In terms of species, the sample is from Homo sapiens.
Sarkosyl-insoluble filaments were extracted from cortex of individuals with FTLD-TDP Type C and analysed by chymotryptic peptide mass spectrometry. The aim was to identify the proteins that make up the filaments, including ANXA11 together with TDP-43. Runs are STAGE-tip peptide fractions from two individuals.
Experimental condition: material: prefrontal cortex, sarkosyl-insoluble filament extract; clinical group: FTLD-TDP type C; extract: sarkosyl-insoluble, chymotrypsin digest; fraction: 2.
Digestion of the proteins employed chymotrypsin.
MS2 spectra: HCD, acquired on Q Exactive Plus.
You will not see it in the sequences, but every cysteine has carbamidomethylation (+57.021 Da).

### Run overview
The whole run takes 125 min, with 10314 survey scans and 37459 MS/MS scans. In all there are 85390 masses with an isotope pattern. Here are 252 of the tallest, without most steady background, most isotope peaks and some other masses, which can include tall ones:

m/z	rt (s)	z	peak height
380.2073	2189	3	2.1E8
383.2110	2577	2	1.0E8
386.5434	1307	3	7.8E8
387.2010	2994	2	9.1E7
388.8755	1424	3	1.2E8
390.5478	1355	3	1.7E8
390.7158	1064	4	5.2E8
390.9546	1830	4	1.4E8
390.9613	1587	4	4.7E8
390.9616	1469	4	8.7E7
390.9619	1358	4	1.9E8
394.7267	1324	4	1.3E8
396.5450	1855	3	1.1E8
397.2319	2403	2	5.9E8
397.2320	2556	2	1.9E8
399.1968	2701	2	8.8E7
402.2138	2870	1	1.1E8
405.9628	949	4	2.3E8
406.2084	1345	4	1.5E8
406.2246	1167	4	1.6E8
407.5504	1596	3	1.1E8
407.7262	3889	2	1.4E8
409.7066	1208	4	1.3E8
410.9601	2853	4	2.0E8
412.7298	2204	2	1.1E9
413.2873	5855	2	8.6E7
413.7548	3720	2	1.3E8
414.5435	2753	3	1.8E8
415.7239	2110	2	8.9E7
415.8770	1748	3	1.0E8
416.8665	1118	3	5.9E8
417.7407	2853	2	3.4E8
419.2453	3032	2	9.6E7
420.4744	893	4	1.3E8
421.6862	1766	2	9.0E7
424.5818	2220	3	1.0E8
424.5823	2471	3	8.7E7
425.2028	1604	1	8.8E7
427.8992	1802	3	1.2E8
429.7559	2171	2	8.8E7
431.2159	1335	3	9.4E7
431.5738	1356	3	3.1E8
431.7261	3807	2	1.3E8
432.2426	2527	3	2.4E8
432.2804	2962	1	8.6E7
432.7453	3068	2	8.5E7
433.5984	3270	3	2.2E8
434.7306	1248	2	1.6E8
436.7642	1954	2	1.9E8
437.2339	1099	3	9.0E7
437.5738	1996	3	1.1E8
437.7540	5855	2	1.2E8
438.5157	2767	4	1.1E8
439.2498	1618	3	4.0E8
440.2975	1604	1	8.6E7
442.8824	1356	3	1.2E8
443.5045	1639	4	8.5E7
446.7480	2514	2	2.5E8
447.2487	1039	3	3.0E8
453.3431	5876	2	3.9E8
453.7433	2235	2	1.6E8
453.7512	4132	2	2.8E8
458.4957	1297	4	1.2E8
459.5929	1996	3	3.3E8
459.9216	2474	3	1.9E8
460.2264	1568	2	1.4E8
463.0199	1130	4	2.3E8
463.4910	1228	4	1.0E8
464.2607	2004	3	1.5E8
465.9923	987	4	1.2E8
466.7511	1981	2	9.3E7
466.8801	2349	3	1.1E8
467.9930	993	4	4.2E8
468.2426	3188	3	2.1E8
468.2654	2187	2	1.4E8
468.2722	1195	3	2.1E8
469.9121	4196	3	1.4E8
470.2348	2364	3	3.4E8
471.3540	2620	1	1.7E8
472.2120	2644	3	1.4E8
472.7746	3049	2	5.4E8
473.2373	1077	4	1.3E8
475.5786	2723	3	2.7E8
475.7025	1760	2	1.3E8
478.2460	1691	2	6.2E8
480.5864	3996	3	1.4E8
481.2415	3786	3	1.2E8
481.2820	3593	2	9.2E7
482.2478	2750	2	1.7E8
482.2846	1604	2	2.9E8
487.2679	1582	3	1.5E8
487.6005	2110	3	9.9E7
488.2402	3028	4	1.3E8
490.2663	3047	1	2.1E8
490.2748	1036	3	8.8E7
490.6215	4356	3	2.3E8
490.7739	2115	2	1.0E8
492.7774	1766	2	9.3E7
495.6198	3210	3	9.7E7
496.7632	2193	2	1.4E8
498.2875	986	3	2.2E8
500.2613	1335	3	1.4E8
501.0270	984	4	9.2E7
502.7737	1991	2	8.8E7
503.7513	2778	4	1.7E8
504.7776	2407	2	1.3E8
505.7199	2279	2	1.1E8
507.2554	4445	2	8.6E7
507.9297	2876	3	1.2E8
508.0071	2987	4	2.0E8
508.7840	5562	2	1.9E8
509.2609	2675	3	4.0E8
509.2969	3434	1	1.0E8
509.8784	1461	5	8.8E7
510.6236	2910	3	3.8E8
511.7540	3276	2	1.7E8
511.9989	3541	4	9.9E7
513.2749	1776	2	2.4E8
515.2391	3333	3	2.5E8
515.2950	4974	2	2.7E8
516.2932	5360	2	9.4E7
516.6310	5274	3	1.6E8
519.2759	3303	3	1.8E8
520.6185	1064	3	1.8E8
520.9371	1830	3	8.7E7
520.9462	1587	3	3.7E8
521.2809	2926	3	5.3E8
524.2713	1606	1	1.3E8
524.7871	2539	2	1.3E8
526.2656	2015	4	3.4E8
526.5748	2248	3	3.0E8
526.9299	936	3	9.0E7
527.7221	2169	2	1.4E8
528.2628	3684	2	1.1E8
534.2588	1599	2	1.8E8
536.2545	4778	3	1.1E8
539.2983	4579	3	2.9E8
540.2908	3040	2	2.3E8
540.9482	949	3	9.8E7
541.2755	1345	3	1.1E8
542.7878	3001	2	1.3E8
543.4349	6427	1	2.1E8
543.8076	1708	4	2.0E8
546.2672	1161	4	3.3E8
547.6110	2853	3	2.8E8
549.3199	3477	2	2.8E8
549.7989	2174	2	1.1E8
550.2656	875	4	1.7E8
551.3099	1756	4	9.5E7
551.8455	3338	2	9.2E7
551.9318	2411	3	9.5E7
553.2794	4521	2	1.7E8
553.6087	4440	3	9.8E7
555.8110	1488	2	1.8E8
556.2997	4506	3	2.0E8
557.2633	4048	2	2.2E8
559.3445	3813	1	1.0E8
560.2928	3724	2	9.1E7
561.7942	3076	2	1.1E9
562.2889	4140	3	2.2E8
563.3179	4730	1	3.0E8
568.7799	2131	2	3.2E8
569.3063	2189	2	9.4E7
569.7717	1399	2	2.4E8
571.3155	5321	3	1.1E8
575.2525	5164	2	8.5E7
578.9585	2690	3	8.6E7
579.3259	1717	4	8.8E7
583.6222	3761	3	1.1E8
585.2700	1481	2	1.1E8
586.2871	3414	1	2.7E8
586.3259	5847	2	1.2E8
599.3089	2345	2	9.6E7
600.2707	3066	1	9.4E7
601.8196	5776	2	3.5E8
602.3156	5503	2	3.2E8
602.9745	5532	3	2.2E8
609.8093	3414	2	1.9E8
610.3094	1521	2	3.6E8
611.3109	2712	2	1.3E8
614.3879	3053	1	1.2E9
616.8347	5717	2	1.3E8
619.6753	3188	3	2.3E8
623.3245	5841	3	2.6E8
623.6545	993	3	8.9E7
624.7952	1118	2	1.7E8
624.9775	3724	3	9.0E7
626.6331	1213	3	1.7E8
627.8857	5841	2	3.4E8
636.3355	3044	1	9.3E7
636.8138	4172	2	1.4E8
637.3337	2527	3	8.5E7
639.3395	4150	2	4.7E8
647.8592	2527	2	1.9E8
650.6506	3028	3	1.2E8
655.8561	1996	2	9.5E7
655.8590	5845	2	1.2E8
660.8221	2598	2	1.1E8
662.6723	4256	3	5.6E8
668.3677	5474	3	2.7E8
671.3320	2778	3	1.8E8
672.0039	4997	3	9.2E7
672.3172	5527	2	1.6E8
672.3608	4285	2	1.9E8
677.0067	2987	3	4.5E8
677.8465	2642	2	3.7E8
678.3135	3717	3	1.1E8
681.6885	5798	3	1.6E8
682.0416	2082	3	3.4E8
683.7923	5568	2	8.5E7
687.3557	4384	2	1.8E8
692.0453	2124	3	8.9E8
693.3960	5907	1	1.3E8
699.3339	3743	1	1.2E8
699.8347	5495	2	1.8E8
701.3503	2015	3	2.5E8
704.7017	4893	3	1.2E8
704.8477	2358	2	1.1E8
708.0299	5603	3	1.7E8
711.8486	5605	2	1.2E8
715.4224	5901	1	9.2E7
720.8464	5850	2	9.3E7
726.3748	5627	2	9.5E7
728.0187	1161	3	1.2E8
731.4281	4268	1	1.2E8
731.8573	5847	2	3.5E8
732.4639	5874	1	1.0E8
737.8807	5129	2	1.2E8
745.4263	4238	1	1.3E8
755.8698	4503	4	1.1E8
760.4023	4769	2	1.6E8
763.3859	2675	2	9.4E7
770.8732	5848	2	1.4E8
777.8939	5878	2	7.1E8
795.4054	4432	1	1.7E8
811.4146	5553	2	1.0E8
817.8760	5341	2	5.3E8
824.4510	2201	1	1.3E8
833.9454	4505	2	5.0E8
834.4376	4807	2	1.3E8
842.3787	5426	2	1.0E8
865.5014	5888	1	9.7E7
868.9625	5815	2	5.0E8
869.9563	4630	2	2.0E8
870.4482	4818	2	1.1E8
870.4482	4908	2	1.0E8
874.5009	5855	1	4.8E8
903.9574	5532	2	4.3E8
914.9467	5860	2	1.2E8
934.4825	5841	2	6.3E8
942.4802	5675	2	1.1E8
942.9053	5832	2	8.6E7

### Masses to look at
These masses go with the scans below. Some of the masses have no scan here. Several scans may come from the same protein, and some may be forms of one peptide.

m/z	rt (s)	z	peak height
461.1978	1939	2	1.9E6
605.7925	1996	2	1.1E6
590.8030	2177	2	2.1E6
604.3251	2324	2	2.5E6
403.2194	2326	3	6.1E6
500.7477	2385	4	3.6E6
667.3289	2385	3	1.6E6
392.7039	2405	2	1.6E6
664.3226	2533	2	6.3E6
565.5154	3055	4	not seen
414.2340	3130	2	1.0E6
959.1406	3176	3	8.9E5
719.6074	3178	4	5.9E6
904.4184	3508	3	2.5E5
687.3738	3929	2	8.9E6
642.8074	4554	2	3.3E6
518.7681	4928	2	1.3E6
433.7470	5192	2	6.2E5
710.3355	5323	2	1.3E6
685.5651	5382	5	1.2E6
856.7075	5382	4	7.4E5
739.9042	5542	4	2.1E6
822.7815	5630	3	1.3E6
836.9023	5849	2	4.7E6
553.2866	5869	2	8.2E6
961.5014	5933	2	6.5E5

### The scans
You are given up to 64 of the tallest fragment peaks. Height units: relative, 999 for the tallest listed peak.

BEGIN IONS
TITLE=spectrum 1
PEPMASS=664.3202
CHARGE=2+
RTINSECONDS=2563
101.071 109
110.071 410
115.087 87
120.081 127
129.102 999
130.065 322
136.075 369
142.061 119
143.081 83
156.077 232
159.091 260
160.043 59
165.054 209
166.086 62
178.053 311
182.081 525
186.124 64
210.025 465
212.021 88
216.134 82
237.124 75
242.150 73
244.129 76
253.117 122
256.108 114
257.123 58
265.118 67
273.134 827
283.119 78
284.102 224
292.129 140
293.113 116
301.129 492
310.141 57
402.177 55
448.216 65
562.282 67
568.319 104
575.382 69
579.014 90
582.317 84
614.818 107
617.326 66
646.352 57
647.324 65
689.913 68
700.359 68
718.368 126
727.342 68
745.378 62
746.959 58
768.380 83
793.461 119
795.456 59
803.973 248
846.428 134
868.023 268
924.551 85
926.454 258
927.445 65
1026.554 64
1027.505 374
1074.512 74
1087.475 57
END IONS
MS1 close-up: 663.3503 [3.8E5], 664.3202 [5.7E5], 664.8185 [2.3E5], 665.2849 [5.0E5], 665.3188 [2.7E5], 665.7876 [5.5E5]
Assignments: 101.071 imm Q, 136.075 imm Y, 159.091 imm W, 182.081 y1+, 244.129 int(SGV), 273.134 a2+, 283.119 b2-H2O+, 284.102 b2-NH3+, 292.129 y2-H2O+, 293.113 y2-NH3+, 301.129 b2+, 310.141 y2+, 402.177 b3+, 448.216 y4-H2O+, 768.380 y7+, 926.454 y9+, 1027.505 y10+
Top candidate: NWTGTSKSGVQY [0.90]

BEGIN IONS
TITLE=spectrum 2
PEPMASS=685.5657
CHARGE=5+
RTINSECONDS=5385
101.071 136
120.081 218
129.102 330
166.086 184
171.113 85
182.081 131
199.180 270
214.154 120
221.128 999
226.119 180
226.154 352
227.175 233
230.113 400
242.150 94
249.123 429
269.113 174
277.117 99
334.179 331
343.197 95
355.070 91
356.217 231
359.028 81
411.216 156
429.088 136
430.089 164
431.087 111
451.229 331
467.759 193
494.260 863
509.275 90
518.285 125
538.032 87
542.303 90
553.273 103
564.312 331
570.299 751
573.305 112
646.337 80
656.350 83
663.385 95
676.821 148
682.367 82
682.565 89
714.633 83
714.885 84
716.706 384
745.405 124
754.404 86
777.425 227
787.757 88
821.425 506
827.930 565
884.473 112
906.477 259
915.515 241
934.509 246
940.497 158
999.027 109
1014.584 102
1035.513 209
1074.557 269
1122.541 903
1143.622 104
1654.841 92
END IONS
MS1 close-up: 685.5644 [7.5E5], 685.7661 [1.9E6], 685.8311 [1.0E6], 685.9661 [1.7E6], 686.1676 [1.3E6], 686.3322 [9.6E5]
Assignments: 101.071 a1+, 120.081 imm F, 182.081 y1+, 269.113 y2+, 334.179 b6++, 343.197 int(LTQ), 411.216 b8++, 467.759 b9++, 494.260 y4+, 509.275 b10-H2O++, 518.285 b10++, 542.303 a5+, 553.273 b5-NH3+, 570.299 b5+, 573.305 b11-H2O++, 716.706 y18+++, 754.404 y19+++, 821.425 b8+, 934.509 b9+, 1074.557 y18++
Top candidate: QDRVAPPGLTQIPQIQKTEISFRPNDPKSY [0.90]
Further peaks fit a co-eluting peptide: TFSEENVIREF, 2+, precursor 685.83. Ions: 166.086 y1+, 249.123 b2+, 451.229 y3+, 564.312 y4+, 663.385 y5+, 777.425 y6+, 1035.513 y8+, 1122.541 y9+

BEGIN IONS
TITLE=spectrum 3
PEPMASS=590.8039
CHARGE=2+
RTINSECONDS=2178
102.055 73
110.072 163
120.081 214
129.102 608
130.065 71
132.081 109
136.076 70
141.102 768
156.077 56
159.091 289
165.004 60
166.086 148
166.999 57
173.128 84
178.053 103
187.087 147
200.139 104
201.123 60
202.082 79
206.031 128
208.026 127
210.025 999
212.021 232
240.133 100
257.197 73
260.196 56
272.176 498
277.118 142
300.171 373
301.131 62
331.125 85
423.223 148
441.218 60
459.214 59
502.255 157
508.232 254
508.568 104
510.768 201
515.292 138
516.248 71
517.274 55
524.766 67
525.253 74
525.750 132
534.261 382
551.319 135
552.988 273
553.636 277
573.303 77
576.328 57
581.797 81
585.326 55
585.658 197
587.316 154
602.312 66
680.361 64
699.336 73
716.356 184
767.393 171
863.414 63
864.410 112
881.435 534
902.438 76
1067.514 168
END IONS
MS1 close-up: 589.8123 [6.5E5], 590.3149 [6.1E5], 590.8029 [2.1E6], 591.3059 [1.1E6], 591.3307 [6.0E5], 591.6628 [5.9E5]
Assignments: 102.055 imm E, 120.081 imm F, 159.091 imm W, 166.086 y1+, 272.176 a2+, 277.118 y2-H2O+, 300.171 b2+, 331.125 int(NSE), 423.223 y3+, 441.218 y7++, 525.253 y8-H2O++, 525.750 y8-NH3++, 534.261 y8++, 551.319 y4+, 581.797 prec-H2O++, 680.361 y5+, 767.393 y6+, 864.410 y7-NH3+, 881.435 y7+, 1067.514 y8+
Top candidate: IWNSEKKEF [0.99]

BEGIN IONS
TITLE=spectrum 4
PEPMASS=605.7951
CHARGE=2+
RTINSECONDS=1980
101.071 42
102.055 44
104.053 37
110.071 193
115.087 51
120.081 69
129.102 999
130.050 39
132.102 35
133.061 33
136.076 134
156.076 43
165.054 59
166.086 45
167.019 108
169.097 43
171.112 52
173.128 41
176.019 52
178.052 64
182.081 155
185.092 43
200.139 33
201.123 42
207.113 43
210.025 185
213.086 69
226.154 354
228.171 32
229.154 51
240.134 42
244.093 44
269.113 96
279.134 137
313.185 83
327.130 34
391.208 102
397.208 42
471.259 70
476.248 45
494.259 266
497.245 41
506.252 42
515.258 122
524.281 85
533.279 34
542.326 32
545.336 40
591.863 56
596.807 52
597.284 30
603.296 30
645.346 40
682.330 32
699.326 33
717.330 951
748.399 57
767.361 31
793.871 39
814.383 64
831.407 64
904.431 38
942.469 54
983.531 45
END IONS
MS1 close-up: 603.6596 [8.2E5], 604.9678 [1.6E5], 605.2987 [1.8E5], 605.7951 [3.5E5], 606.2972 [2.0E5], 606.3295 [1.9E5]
Against scan 2, the neutral mass is about 2213.22 Da lighter. Recurring here: scan 2's y1+, y2+ and y4+.
Assignments: 120.081 imm F, 136.076 imm Y, 182.081 y1+, 207.113 a2+, 269.113 y2+, 313.185 int(PKS), 327.130 int(PND), 391.208 b3+, 397.208 y3+, 476.248 y4-H2O+, 494.259 y4+, 506.252 b9-H2O++, 515.258 b9++, 597.284 prec-NH3++, 699.326 b6-H2O+, 717.330 b6+, 814.383 b7+, 942.469 b8+
Top candidate: SFRPNDPKSY [0.99]

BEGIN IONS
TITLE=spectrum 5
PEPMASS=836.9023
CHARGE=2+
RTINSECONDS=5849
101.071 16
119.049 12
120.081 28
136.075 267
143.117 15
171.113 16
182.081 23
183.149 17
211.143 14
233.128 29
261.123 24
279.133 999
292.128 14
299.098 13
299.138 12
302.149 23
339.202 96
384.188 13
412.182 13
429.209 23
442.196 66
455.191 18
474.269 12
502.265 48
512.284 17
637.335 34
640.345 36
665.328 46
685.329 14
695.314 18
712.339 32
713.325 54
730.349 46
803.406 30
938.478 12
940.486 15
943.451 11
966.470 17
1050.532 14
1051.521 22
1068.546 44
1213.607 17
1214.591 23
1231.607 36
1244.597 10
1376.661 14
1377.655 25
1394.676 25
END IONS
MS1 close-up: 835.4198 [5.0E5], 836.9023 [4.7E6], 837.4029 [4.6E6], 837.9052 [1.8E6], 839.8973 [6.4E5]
Assignments: 101.071 imm Q, 120.081 imm F, 136.075 imm Y, 143.117 a2+, 171.113 b2+, 182.081 y1+, 183.149 int(PL-CO), 211.143 int(PL), 261.123 y2-H2O+, 279.133 y2+, 292.128 int(QY), 302.149 int(PGF), 339.202 int(PLQ), 412.182 b5-NH3+, 429.209 b5+, 442.196 y3+, 455.191 int(QYY), 502.265 int(PLQY), 512.284 int(PGFPL), 640.345 int(PGFPLQ), 665.328 int(PLQYY), 712.339 b8-H2O+, 713.325 b8-NH3+, 730.349 b8+, 940.486 b10+, 943.451 y7+, 1050.532 b11-H2O+, 1051.521 b11-NH3+, 1068.546 b11+, 1213.607 b12-H2O+, 1214.591 b12-NH3+, 1231.607 b12+, 1244.597 y10+, 1376.661 b13-H2O+, 1377.655 b13-NH3+, 1394.676 b13+
Top candidate: GLGNSPGFPLQYYPY [0.99]

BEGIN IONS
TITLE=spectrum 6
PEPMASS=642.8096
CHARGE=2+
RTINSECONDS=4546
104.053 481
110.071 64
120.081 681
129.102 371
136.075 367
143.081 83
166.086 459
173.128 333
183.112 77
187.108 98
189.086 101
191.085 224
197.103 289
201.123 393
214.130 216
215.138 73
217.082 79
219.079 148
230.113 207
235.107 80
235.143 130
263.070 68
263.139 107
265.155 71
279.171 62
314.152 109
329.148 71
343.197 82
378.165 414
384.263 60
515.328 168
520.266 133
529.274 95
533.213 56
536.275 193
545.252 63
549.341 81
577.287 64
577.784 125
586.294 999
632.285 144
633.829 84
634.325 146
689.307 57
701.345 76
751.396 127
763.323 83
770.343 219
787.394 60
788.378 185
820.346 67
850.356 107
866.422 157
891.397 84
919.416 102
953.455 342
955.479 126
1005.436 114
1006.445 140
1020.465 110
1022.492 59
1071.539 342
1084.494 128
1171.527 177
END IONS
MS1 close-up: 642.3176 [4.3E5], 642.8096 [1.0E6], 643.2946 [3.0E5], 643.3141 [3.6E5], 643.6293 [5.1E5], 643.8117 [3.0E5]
Assignments: 104.053 imm M, 120.081 imm F, 166.086 y1+, 173.128 a2+, 183.112 b2-H2O+, 201.123 b2+, 265.155 y2+, 314.152 b3-H2O+, 343.197 int(DKV), 549.341 y5+, 751.396 y7+, 866.422 y8+, 953.455 y9+, 1020.465 b10+, 1084.494 y10+, 1171.527 y11+
Top candidate: ISMSDSDKVGVF [0.99]

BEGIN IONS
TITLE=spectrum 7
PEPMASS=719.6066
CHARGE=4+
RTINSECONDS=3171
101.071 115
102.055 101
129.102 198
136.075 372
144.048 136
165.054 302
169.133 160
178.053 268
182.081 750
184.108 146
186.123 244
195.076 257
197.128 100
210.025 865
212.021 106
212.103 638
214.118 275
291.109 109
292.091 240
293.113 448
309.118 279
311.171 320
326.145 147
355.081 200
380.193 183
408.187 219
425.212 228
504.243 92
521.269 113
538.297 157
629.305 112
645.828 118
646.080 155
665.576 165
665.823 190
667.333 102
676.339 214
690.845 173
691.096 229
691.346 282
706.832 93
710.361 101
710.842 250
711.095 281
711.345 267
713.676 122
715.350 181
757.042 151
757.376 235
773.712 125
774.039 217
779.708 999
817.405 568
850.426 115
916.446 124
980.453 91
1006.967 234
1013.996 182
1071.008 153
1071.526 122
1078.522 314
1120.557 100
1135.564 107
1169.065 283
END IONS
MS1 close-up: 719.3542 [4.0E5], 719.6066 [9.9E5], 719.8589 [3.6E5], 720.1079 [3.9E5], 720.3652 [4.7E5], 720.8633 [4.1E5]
Assignments: 101.071 imm Q, 102.055 imm E, 136.075 imm Y, 169.133 int(PV-CO), 182.081 y1+, 184.108 a2+, 186.123 int(GK), 195.076 b2-NH3+, 197.128 int(PV), 212.103 b2+, 214.118 int(NV), 293.113 y2-H2O+, 309.118 b3-NH3+, 311.171 int(PNV), 326.145 b3+, 408.187 b4-NH3+, 425.212 b4+, 521.269 b5-NH3+, 538.297 b5+, 645.828 b12-H2O++, 690.845 y24++++, 691.096 y24++++ isotope, 691.346 y24++++ 2nd isotope, 779.708 y20+++, 817.405 y21+++, 850.426 y22+++, 1006.967 y17++, 1071.008 y18++, 1169.065 y20++
Top candidate: NPNVLPVQCTGKRDEDKDKVGNVEY as its M+1 isotope [0.90]

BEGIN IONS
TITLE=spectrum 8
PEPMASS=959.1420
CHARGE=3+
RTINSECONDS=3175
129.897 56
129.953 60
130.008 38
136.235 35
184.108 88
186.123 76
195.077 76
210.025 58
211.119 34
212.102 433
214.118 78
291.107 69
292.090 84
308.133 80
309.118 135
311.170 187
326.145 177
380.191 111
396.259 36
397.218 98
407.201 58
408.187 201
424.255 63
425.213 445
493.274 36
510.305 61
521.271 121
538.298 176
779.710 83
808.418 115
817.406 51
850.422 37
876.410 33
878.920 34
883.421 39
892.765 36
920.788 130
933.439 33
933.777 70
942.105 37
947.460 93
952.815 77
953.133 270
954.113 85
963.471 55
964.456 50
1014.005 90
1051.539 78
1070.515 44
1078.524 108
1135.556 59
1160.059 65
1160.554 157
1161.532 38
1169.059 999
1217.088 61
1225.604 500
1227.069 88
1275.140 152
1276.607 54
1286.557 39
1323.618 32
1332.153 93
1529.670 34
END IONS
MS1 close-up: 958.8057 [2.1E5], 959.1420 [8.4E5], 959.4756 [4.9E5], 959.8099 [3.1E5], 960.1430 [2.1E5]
Assignments: 184.108 a2+, 186.123 int(GK), 195.077 b2-NH3+, 212.102 b2+, 214.118 int(NV), 308.133 b3-H2O+, 309.118 b3-NH3+, 311.170 int(PNV), 326.145 b3+, 397.218 a4+, 407.201 b4-H2O+, 408.187 b4-NH3+, 424.255 int(PNVL), 425.213 b4+, 510.305 a5+, 521.271 b5-NH3+, 538.298 b5+, 808.418 y7+, 850.422 y22+++, 920.788 y24+++, 953.133 prec-NH3+++, 1051.539 y9+, 1160.059 y20-H2O++, 1160.554 y20-NH3++, 1169.059 y20++, 1217.088 y21-NH3++, 1225.604 y21++, 1275.140 y22++, 1332.153 y23++
Top candidate: NPNVLPVQCTGKRDEDKDKVGNVEY as its M+1 isotope [0.90]

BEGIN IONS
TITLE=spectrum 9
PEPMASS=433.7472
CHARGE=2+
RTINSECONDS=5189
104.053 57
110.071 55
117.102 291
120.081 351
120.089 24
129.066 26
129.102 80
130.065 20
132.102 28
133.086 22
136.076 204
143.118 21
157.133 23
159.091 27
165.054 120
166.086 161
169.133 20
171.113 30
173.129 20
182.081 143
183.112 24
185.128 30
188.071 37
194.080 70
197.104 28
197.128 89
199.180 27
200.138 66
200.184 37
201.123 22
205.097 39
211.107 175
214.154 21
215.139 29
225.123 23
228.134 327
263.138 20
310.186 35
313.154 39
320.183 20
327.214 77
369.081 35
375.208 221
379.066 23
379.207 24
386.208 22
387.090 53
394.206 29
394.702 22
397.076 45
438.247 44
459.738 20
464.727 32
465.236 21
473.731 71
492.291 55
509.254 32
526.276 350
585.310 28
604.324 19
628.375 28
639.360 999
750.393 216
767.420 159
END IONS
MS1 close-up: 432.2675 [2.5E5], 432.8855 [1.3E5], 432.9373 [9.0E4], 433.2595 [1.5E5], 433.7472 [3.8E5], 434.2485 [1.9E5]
Assignments: 120.081 imm F, 143.118 int(IG-CO), 166.086 y1+, 171.113 int(IG), 200.138 a2+, 211.107 b2-NH3+, 228.134 b2+, 313.154 y2+, 320.183 y5++, 327.214 int(IGR), 509.254 y4-NH3+, 526.276 y4+, 639.360 y5+, 750.393 y6-NH3+, 767.420 y6+
Top candidate: VQIGRFF [0.90]

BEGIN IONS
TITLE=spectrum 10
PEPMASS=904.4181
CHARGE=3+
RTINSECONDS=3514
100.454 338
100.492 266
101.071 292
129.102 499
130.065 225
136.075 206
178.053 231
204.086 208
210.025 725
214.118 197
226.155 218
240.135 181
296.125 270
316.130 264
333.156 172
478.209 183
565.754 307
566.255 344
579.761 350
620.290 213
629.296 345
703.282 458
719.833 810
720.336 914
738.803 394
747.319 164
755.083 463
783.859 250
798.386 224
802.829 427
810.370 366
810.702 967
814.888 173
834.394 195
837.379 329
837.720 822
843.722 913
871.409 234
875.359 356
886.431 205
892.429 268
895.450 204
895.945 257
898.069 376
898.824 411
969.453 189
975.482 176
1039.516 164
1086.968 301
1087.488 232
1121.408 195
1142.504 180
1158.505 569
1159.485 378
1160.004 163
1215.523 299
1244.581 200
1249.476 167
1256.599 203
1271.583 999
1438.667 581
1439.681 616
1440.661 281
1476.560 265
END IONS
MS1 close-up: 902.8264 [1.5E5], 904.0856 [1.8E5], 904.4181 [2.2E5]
Assignments: 136.075 imm Y, 214.118 b2+, 478.209 b8-NH3++, 579.761 b9++, 719.833 y11++, 720.336 y11++ isotope, 875.359 b7+, 898.069 prec-NH3+++, 969.453 y7+, 1142.504 b18-NH3++, 1158.505 b9+, 1271.583 b10+, 1438.667 y11+, 1439.681 y11+ isotope
Top candidate: VNCDRETPWLPKEDCRDEKVY as its M+2 isotope [0.90]

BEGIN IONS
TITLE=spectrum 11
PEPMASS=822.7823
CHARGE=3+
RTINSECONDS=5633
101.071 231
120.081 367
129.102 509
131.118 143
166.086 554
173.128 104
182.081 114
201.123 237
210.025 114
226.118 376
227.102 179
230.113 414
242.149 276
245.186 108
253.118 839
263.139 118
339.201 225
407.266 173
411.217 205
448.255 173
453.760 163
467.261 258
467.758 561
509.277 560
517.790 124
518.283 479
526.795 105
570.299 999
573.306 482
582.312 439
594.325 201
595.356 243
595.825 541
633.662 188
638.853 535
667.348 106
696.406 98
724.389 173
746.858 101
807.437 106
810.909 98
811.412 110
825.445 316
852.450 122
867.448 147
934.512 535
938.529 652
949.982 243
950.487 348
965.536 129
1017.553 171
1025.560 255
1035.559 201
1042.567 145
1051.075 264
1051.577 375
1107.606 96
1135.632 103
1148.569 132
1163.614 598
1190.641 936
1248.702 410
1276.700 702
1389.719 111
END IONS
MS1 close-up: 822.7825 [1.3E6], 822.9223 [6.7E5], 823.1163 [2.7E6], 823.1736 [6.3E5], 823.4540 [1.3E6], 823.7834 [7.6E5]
Relative to scan 2, the neutral mass is about 957.47 Da lighter. The peaks in common include scan 2's b5+, b8++, b9+, b9++ and b10++. Shifted by that mass, divided by the ion's charge: scan 2's y18++ to 595.825 (y10++ here).
Assignments: 101.071 a1+, 120.081 imm F, 166.086 y1+, 173.128 int(IS-CO), 201.123 int(IS), 226.118 int(PQ), 230.113 int(TQ), 242.149 int(QI), 253.118 y2+, 339.201 int(QIP), 411.217 b8++, 467.261 int(QIPQ), 467.758 b9++, 509.277 b10-H2O++, 518.283 b10++, 570.299 b5+, 573.306 b11-H2O++, 582.312 b11++, 594.325 int(PPGLTQ), 595.356 int(PQIQK), 595.825 y10++, 638.853 b12++, 667.348 b6+, 696.406 int(PQIQKT), 724.389 y6+, 852.450 y7+, 934.512 b9+, 965.536 y8+, 1017.553 b10-H2O+, 1025.560 y19-NH3++, 1035.559 b10+, 1042.567 b19-NH3++, 1051.075 b19++, 1051.577 b19++ isotope, 1107.606 b20++, 1163.614 b11+, 1190.641 y10+, 1248.702 a12+, 1276.700 b12+
Top candidate: QDRVAPPGLTQIPQIQKTEISF [0.98]

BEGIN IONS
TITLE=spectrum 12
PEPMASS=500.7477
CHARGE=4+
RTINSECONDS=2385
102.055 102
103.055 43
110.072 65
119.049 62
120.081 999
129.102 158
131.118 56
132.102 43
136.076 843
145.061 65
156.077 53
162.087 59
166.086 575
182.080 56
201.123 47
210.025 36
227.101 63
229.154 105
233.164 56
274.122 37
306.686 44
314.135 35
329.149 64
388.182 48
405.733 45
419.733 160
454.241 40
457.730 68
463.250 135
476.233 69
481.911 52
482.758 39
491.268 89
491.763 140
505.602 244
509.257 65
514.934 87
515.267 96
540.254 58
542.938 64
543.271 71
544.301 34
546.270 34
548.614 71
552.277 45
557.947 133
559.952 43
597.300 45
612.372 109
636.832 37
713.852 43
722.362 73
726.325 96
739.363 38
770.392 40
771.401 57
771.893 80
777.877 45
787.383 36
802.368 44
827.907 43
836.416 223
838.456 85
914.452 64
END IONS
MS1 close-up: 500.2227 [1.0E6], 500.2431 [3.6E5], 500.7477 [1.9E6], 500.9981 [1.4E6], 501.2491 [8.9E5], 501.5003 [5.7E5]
Assignments: 102.055 imm E, 120.081 imm F, 136.076 imm Y, 166.086 y1+, 329.149 y2+, 481.911 b13+++, 514.934 b14+++, 515.267 b14+++ isotope, 557.947 b15+++, 636.832 b11++, 713.852 b13-NH3++, 722.362 b13++, 771.893 b14++, 802.368 b7+, 827.907 b15-NH3++, 836.416 b15++
Top candidate: TGKRDEDKDKVGNVEYF [0.90]

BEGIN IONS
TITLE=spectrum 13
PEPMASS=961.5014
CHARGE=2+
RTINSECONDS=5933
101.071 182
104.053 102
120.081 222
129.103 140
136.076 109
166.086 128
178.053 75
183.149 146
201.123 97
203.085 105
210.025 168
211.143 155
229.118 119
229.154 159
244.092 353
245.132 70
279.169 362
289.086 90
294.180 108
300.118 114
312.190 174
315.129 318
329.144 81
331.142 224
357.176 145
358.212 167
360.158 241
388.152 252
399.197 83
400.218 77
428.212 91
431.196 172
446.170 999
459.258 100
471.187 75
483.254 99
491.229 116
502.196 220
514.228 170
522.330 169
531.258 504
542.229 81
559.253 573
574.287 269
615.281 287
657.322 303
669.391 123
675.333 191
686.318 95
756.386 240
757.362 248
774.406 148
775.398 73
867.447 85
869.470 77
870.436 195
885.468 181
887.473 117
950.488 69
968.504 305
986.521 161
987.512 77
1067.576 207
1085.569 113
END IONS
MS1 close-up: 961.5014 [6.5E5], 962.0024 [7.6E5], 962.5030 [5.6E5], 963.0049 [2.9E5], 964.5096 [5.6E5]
Assignments: 101.071 imm Q, 104.053 imm M, 120.081 imm F, 166.086 y1+, 203.085 b2+, 279.169 y2+, 294.180 int(PLT-H2O), 312.190 int(PLT), 315.129 int(AQD), 331.142 b3+, 357.176 int(QDI), 358.212 int(PIF), 428.212 int(AQDI), 446.170 b4+, 459.258 int(TPIF), 522.330 int(PLTPI), 531.258 a5+, 542.229 b5-NH3+, 559.253 b5+, 574.287 int(PIFTD), 669.391 int(PLTPIF), 675.333 int(PIFTDT), 870.436 b8+
Top candidate: MAQDIPLTPIFTDTVIF [0.90]

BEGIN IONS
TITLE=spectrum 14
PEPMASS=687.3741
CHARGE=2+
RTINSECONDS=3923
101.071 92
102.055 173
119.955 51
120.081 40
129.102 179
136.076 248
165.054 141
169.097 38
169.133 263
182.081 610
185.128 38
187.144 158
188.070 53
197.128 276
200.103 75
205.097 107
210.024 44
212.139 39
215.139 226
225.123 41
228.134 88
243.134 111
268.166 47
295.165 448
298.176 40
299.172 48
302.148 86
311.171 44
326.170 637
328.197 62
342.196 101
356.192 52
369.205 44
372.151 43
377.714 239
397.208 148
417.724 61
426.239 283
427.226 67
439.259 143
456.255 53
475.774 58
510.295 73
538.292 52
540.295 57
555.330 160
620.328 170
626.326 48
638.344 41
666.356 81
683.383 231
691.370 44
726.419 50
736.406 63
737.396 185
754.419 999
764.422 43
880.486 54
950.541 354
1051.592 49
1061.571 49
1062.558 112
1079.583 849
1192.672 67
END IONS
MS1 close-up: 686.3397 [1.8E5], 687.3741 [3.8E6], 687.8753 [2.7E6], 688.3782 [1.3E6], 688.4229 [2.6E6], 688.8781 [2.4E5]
Assignments: 101.071 imm Q, 102.055 imm E, 136.076 imm Y, 169.097 int(AP), 169.133 int(PV-CO), 182.081 y1+, 197.128 int(PV), 200.103 int(AQ), 215.139 int(EL-CO), 225.123 int(EL-H2O), 228.134 int(QV), 243.134 int(EL), 268.166 int(APV), 295.165 y2+, 299.172 int(VQA), 311.171 b3-NH3+, 326.170 int(PVE), 328.197 b3+, 342.196 b6++, 356.192 int(QQV), 377.714 b7++, 397.208 int(APVE), 417.724 b8-NH3++, 426.239 b8++, 427.226 int(AQQV), 456.255 b4+, 475.774 b9++, 538.292 b5-NH3+, 540.295 b10++, 620.328 y5+, 666.356 b6-NH3+, 683.383 b6+, 691.370 y6+, 736.406 b7-H2O+, 737.396 b7-NH3+, 754.419 b7+, 950.541 b9+, 1051.592 a10+, 1061.571 b10-H2O+, 1062.558 b10-NH3+, 1079.583 b10+, 1192.672 b11+
Top candidate: KAQQVQAPVELY [0.99]

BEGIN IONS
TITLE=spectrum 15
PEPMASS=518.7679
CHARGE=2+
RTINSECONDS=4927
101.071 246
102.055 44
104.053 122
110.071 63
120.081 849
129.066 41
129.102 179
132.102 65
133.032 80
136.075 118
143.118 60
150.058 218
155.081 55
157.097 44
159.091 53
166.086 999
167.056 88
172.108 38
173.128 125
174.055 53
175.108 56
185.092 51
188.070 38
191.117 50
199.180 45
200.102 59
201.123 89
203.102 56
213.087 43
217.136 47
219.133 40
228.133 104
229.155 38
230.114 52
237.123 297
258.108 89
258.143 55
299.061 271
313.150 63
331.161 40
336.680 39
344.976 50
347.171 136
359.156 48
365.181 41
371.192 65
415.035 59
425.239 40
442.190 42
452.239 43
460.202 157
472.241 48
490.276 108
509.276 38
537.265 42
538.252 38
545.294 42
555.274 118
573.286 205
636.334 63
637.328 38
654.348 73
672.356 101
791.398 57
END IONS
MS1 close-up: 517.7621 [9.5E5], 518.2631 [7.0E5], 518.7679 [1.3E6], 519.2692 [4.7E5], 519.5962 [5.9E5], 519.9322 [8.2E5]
Assignments: 101.071 imm Q, 102.055 imm E, 120.081 imm F, 166.086 y1+, 172.108 int(QA-CO), 175.108 a2+, 185.092 b2-H2O+, 200.102 int(QA), 203.102 b2+, 228.133 int(VQ), 230.114 int(TQ), 237.123 y2+, 258.108 int(QE), 313.150 b3-H2O+, 331.161 b3+, 347.171 y3-H2O+, 359.156 int(TQE), 365.181 y3+, 371.192 int(QEL), 442.190 b4-H2O+, 460.202 b4+, 472.241 int(TQEL), 545.294 a5+, 555.274 b5-H2O+, 573.286 b5+, 654.348 b6-H2O+, 672.356 b6+
Top candidate: TTQELVQAF [0.99]

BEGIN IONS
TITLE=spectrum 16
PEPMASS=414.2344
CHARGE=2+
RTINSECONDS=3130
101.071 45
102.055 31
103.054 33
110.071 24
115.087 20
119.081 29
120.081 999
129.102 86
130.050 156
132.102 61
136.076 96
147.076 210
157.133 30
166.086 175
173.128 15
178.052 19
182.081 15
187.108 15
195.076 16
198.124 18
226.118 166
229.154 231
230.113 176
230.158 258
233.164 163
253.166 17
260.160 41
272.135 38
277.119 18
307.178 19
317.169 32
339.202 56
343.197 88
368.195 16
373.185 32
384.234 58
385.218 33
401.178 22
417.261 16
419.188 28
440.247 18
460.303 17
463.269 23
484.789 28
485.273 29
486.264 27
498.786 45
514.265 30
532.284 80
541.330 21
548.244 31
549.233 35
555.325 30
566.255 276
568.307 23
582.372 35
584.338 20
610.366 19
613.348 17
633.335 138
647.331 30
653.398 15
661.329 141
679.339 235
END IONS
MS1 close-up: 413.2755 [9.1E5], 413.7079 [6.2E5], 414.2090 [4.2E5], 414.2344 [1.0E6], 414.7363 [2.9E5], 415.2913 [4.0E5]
Assignments: 101.071 imm Q, 130.050 y1-NH3+, 147.076 y1+, 230.113 b2+, 260.160 y2+, 343.197 b3+, 440.247 b4+, 485.273 y4+, 568.307 b5+
Top candidate: TQIPQIQ [0.70]; alternatively ATAVPAGLGA [0.15]; alternatively another sequence or form [0.15]
More than one sequence is compatible with the scan.

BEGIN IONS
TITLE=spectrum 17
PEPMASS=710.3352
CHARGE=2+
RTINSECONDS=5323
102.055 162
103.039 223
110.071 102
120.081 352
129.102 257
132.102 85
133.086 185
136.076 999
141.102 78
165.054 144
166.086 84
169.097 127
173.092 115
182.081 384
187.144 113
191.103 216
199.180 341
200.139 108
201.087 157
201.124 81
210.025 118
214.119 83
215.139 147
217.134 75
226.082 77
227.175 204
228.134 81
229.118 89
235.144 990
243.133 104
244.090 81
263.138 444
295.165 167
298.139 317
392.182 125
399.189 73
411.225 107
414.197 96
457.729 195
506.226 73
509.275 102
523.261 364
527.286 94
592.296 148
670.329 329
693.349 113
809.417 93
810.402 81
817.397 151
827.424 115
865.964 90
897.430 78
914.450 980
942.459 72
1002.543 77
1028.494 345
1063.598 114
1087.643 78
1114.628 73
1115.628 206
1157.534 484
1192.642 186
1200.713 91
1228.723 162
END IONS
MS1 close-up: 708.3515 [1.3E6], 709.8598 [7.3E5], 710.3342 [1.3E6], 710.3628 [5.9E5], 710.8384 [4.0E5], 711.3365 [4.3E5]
Assignments: 102.055 imm E, 120.081 imm F, 136.076 imm Y, 182.081 y1+, 201.124 int(VE-CO), 226.082 int(EN-H2O), 229.118 int(VE), 235.144 a2+, 244.090 int(EN), 263.138 b2+, 392.182 b3+, 457.729 y7++, 506.226 b4+, 523.261 y4+, 670.329 y5+, 817.397 y6+, 914.450 y7+, 1028.494 y8+, 1157.534 y9+
Top candidate: YVENPFFGQRY [0.99]

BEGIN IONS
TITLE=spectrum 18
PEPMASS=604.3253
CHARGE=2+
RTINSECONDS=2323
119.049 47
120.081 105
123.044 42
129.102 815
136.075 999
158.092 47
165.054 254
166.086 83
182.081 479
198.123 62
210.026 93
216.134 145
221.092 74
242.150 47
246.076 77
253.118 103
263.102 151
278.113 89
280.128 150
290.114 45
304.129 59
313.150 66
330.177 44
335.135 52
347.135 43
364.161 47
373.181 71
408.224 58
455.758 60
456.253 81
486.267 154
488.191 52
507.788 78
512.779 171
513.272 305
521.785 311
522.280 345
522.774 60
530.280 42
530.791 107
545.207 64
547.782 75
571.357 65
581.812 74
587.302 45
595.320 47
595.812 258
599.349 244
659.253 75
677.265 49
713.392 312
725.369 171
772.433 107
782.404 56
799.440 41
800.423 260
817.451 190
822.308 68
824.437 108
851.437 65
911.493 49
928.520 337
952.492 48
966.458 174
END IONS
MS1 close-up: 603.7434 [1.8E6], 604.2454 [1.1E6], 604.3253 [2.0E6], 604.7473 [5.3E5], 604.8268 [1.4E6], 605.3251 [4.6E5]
Assignments: 120.081 imm F, 166.086 y1+, 263.102 y2-NH3+, 280.128 y2+, 330.177 int(NSK), 373.181 b3+, 408.224 y3+, 455.758 b8-H2O++, 456.253 b8-NH3++, 486.267 b4+, 512.779 b9-H2O++, 513.272 b9-NH3++, 521.785 b9++, 571.357 a5+, 595.320 prec-H2O++, 595.812 prec-NH3++, 599.349 b5+, 713.392 b6+, 772.433 a7+, 800.423 b7+, 817.451 y7-H2O+, 911.493 b8-NH3+, 928.520 b8+
Top candidate: RSEIINSKNF [0.99]

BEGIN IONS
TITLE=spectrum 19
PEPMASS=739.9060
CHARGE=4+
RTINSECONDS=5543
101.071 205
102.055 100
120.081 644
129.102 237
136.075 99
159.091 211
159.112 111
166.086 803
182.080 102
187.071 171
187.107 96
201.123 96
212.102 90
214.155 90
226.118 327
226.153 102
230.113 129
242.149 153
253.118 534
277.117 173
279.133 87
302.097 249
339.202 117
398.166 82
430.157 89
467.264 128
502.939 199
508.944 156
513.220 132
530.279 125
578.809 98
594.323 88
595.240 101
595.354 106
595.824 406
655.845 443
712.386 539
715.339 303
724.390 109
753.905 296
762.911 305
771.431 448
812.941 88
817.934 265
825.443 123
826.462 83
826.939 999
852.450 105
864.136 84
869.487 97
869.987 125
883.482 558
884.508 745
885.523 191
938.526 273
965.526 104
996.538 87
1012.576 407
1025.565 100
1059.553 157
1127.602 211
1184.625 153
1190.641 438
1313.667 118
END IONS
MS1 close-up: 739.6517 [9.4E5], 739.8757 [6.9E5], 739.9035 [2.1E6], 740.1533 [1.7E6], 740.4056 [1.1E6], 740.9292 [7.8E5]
Assignments: 101.071 imm Q, 102.055 imm E, 120.081 imm F, 136.075 imm Y, 166.086 y1+, 201.123 int(IS), 212.102 int(TQ-H2O), 214.155 int(QI-CO), 226.118 int(PQ), 226.153 b2+, 230.113 int(TQ), 242.149 int(QI), 253.118 y2+, 339.202 int(QIP), 467.264 int(QIPQ), 508.944 b14+++, 530.279 b9++, 578.809 b10++, 594.323 int(PPGLTQ), 595.354 int(PQIQK), 595.824 y10++, 655.845 b12++, 712.386 b13++, 715.339 b6-H2O+, 724.390 y6+, 753.905 b14-H2O++, 762.911 b14++, 817.934 b15-H2O++, 826.939 b15++, 852.450 y7+, 864.136 b23+++, 883.482 b16++, 965.526 y8+, 1025.565 y19-NH3++, 1059.553 b9+, 1190.641 y10+
Top candidate: KPTYQDRVAPPGLTQIPQIQKTEISF as its M+1 isotope [0.99]

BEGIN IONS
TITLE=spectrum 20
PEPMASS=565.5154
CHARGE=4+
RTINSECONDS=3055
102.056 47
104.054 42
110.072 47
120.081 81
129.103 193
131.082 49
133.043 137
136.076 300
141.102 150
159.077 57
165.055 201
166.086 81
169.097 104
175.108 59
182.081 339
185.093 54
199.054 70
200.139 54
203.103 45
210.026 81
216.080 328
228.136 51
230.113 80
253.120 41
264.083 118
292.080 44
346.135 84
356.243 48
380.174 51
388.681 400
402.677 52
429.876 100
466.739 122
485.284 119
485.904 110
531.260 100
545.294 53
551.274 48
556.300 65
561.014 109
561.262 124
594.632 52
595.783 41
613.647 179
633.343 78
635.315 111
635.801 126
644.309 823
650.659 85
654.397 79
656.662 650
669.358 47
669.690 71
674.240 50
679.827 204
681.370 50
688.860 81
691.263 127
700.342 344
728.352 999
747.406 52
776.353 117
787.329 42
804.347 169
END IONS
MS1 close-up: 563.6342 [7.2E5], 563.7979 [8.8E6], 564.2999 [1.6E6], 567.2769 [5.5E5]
Assignments: 102.056 imm E, 104.054 imm M, 133.043 a1+, 141.102 int(PA-CO), 169.097 int(PA), 264.083 a2+, 292.080 b2+, 346.135 b6++, 402.677 b7++, 429.876 y10+++, 466.739 y7++, 485.904 y12+++, 531.260 y8++, 561.014 prec-H2O++++, 561.262 prec-NH3++++, 595.783 y9++, 613.647 y16+++, 635.801 y10-NH3++, 644.309 y10++, 656.662 y17+++, 674.240 b6-NH3+, 679.827 y11++, 691.263 b6+, 700.342 y18+++, 728.352 y12++, 776.353 a7+, 787.329 b7-NH3+, 804.347 b7+
Top candidate: CMEGRGIPAPEEERTRQGW [0.99]

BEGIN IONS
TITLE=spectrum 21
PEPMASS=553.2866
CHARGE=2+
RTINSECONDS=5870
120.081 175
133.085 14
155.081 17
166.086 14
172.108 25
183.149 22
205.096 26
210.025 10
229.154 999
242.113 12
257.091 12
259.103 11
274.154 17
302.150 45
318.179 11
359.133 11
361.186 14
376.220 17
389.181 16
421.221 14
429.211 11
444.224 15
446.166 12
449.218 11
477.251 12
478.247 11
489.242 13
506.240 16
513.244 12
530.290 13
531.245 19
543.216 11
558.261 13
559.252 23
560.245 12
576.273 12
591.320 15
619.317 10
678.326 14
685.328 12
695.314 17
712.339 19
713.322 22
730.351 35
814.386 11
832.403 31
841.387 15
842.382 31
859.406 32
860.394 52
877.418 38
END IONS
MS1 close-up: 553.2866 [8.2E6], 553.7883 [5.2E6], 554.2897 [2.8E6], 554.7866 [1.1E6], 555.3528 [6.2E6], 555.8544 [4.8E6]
Assignments: 120.081 imm F, 155.081 int(PG), 205.096 b2+, 229.154 y2+, 242.113 int(SPG), 259.103 int(GNS), 302.150 int(PGF), 318.179 b3+, 376.220 y3+, 389.181 int(SPGF), 489.242 b5+, 530.290 y5+, 558.261 b6-H2O+, 559.252 b6-NH3+, 576.273 b6+, 712.339 b8-H2O+, 713.322 b8-NH3+, 730.351 b8+, 859.406 b9-H2O+, 860.394 b9-NH3+, 877.418 b9+
Top candidate: FGLGNSPGFPL [0.99]

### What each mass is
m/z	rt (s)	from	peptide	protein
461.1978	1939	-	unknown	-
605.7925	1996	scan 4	SFRPNDPKSY	ATP1B1
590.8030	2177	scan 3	IWNSEKKEF	ATP1B1
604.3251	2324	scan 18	RSEIINSKNF	TMEM43
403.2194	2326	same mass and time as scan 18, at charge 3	RSEIINSKNF	TMEM43
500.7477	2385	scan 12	TGKRDEDKDKVGNVEYF	ATP1B1
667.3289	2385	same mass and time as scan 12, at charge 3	TGKRDEDKDKVGNVEYF	ATP1B1
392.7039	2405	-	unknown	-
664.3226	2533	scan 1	NWTGTSKSGVQY	AHSA1
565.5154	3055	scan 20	CMEGRGIPAPEEERTRQGW	AHSA1
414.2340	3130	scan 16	TQIPQIQ (uncertain)	ATP1B1, if the peptide is right
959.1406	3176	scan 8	NPNVLPVQCTGKRDEDKDKVGNVEY as its M+1 isotope	ATP1B1
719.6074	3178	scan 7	NPNVLPVQCTGKRDEDKDKVGNVEY as its M+1 isotope	ATP1B1
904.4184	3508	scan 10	VNCDRETPWLPKEDCRDEKVY as its M+2 isotope	PADI2
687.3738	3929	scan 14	KAQQVQAPVELY	PADI2 (or a close relative)
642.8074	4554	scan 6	ISMSDSDKVGVF	PADI2
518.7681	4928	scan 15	TTQELVQAF	AHSA1
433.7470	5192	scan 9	VQIGRFF	TMEM43
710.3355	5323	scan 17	YVENPFFGQRY	PADI2
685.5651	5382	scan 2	QDRVAPPGLTQIPQIQKTEISFRPNDPKSY	ATP1B1
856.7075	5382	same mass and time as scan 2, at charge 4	QDRVAPPGLTQIPQIQKTEISFRPNDPKSY	ATP1B1
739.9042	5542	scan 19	KPTYQDRVAPPGLTQIPQIQKTEISF as its M+1 isotope	ATP1B1
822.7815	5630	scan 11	QDRVAPPGLTQIPQIQKTEISF	ATP1B1
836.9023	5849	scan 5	GLGNSPGFPLQYYPY	ATP1B1
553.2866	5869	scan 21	FGLGNSPGFPL	ATP1B1
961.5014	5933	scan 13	MAQDIPLTPIFTDTVIF	PADI2

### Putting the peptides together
- Scans 1, 15 and 20: 3 peptides of Activator of 90 kDa heat shock protein ATPase homolog 1 (AHSA1, O95433). These scans cover residues 88-99, 227-235 and 301-319 of its 338 residues.
- Scans 2, 3, 4, 5, 7, 8, 11, 12, 19 and 21: 9 peptides of Sodium/potassium-transporting ATPase subunit beta-1 (ATP1B1, P05026). These scans cover residues 16-24, 65-98 and 205-245 of its 303 residues. Scan 16 may belong here too.
- Scans 6, 10, 13, 14 and 17: 5 peptides of Protein-arginine deiminase type-2 (PADI2, Q9Y2J8). These scans cover residues 153-173, 204-226, 276-292 and 452-463 of its 665 residues. 1 of the peptides could also come from a close relative.
- Scans 9 and 18: 2 peptides of Transmembrane protein 43 (TMEM43, Q9BTV4). These scans cover residues 152-161 and 185-191 of its 400 residues.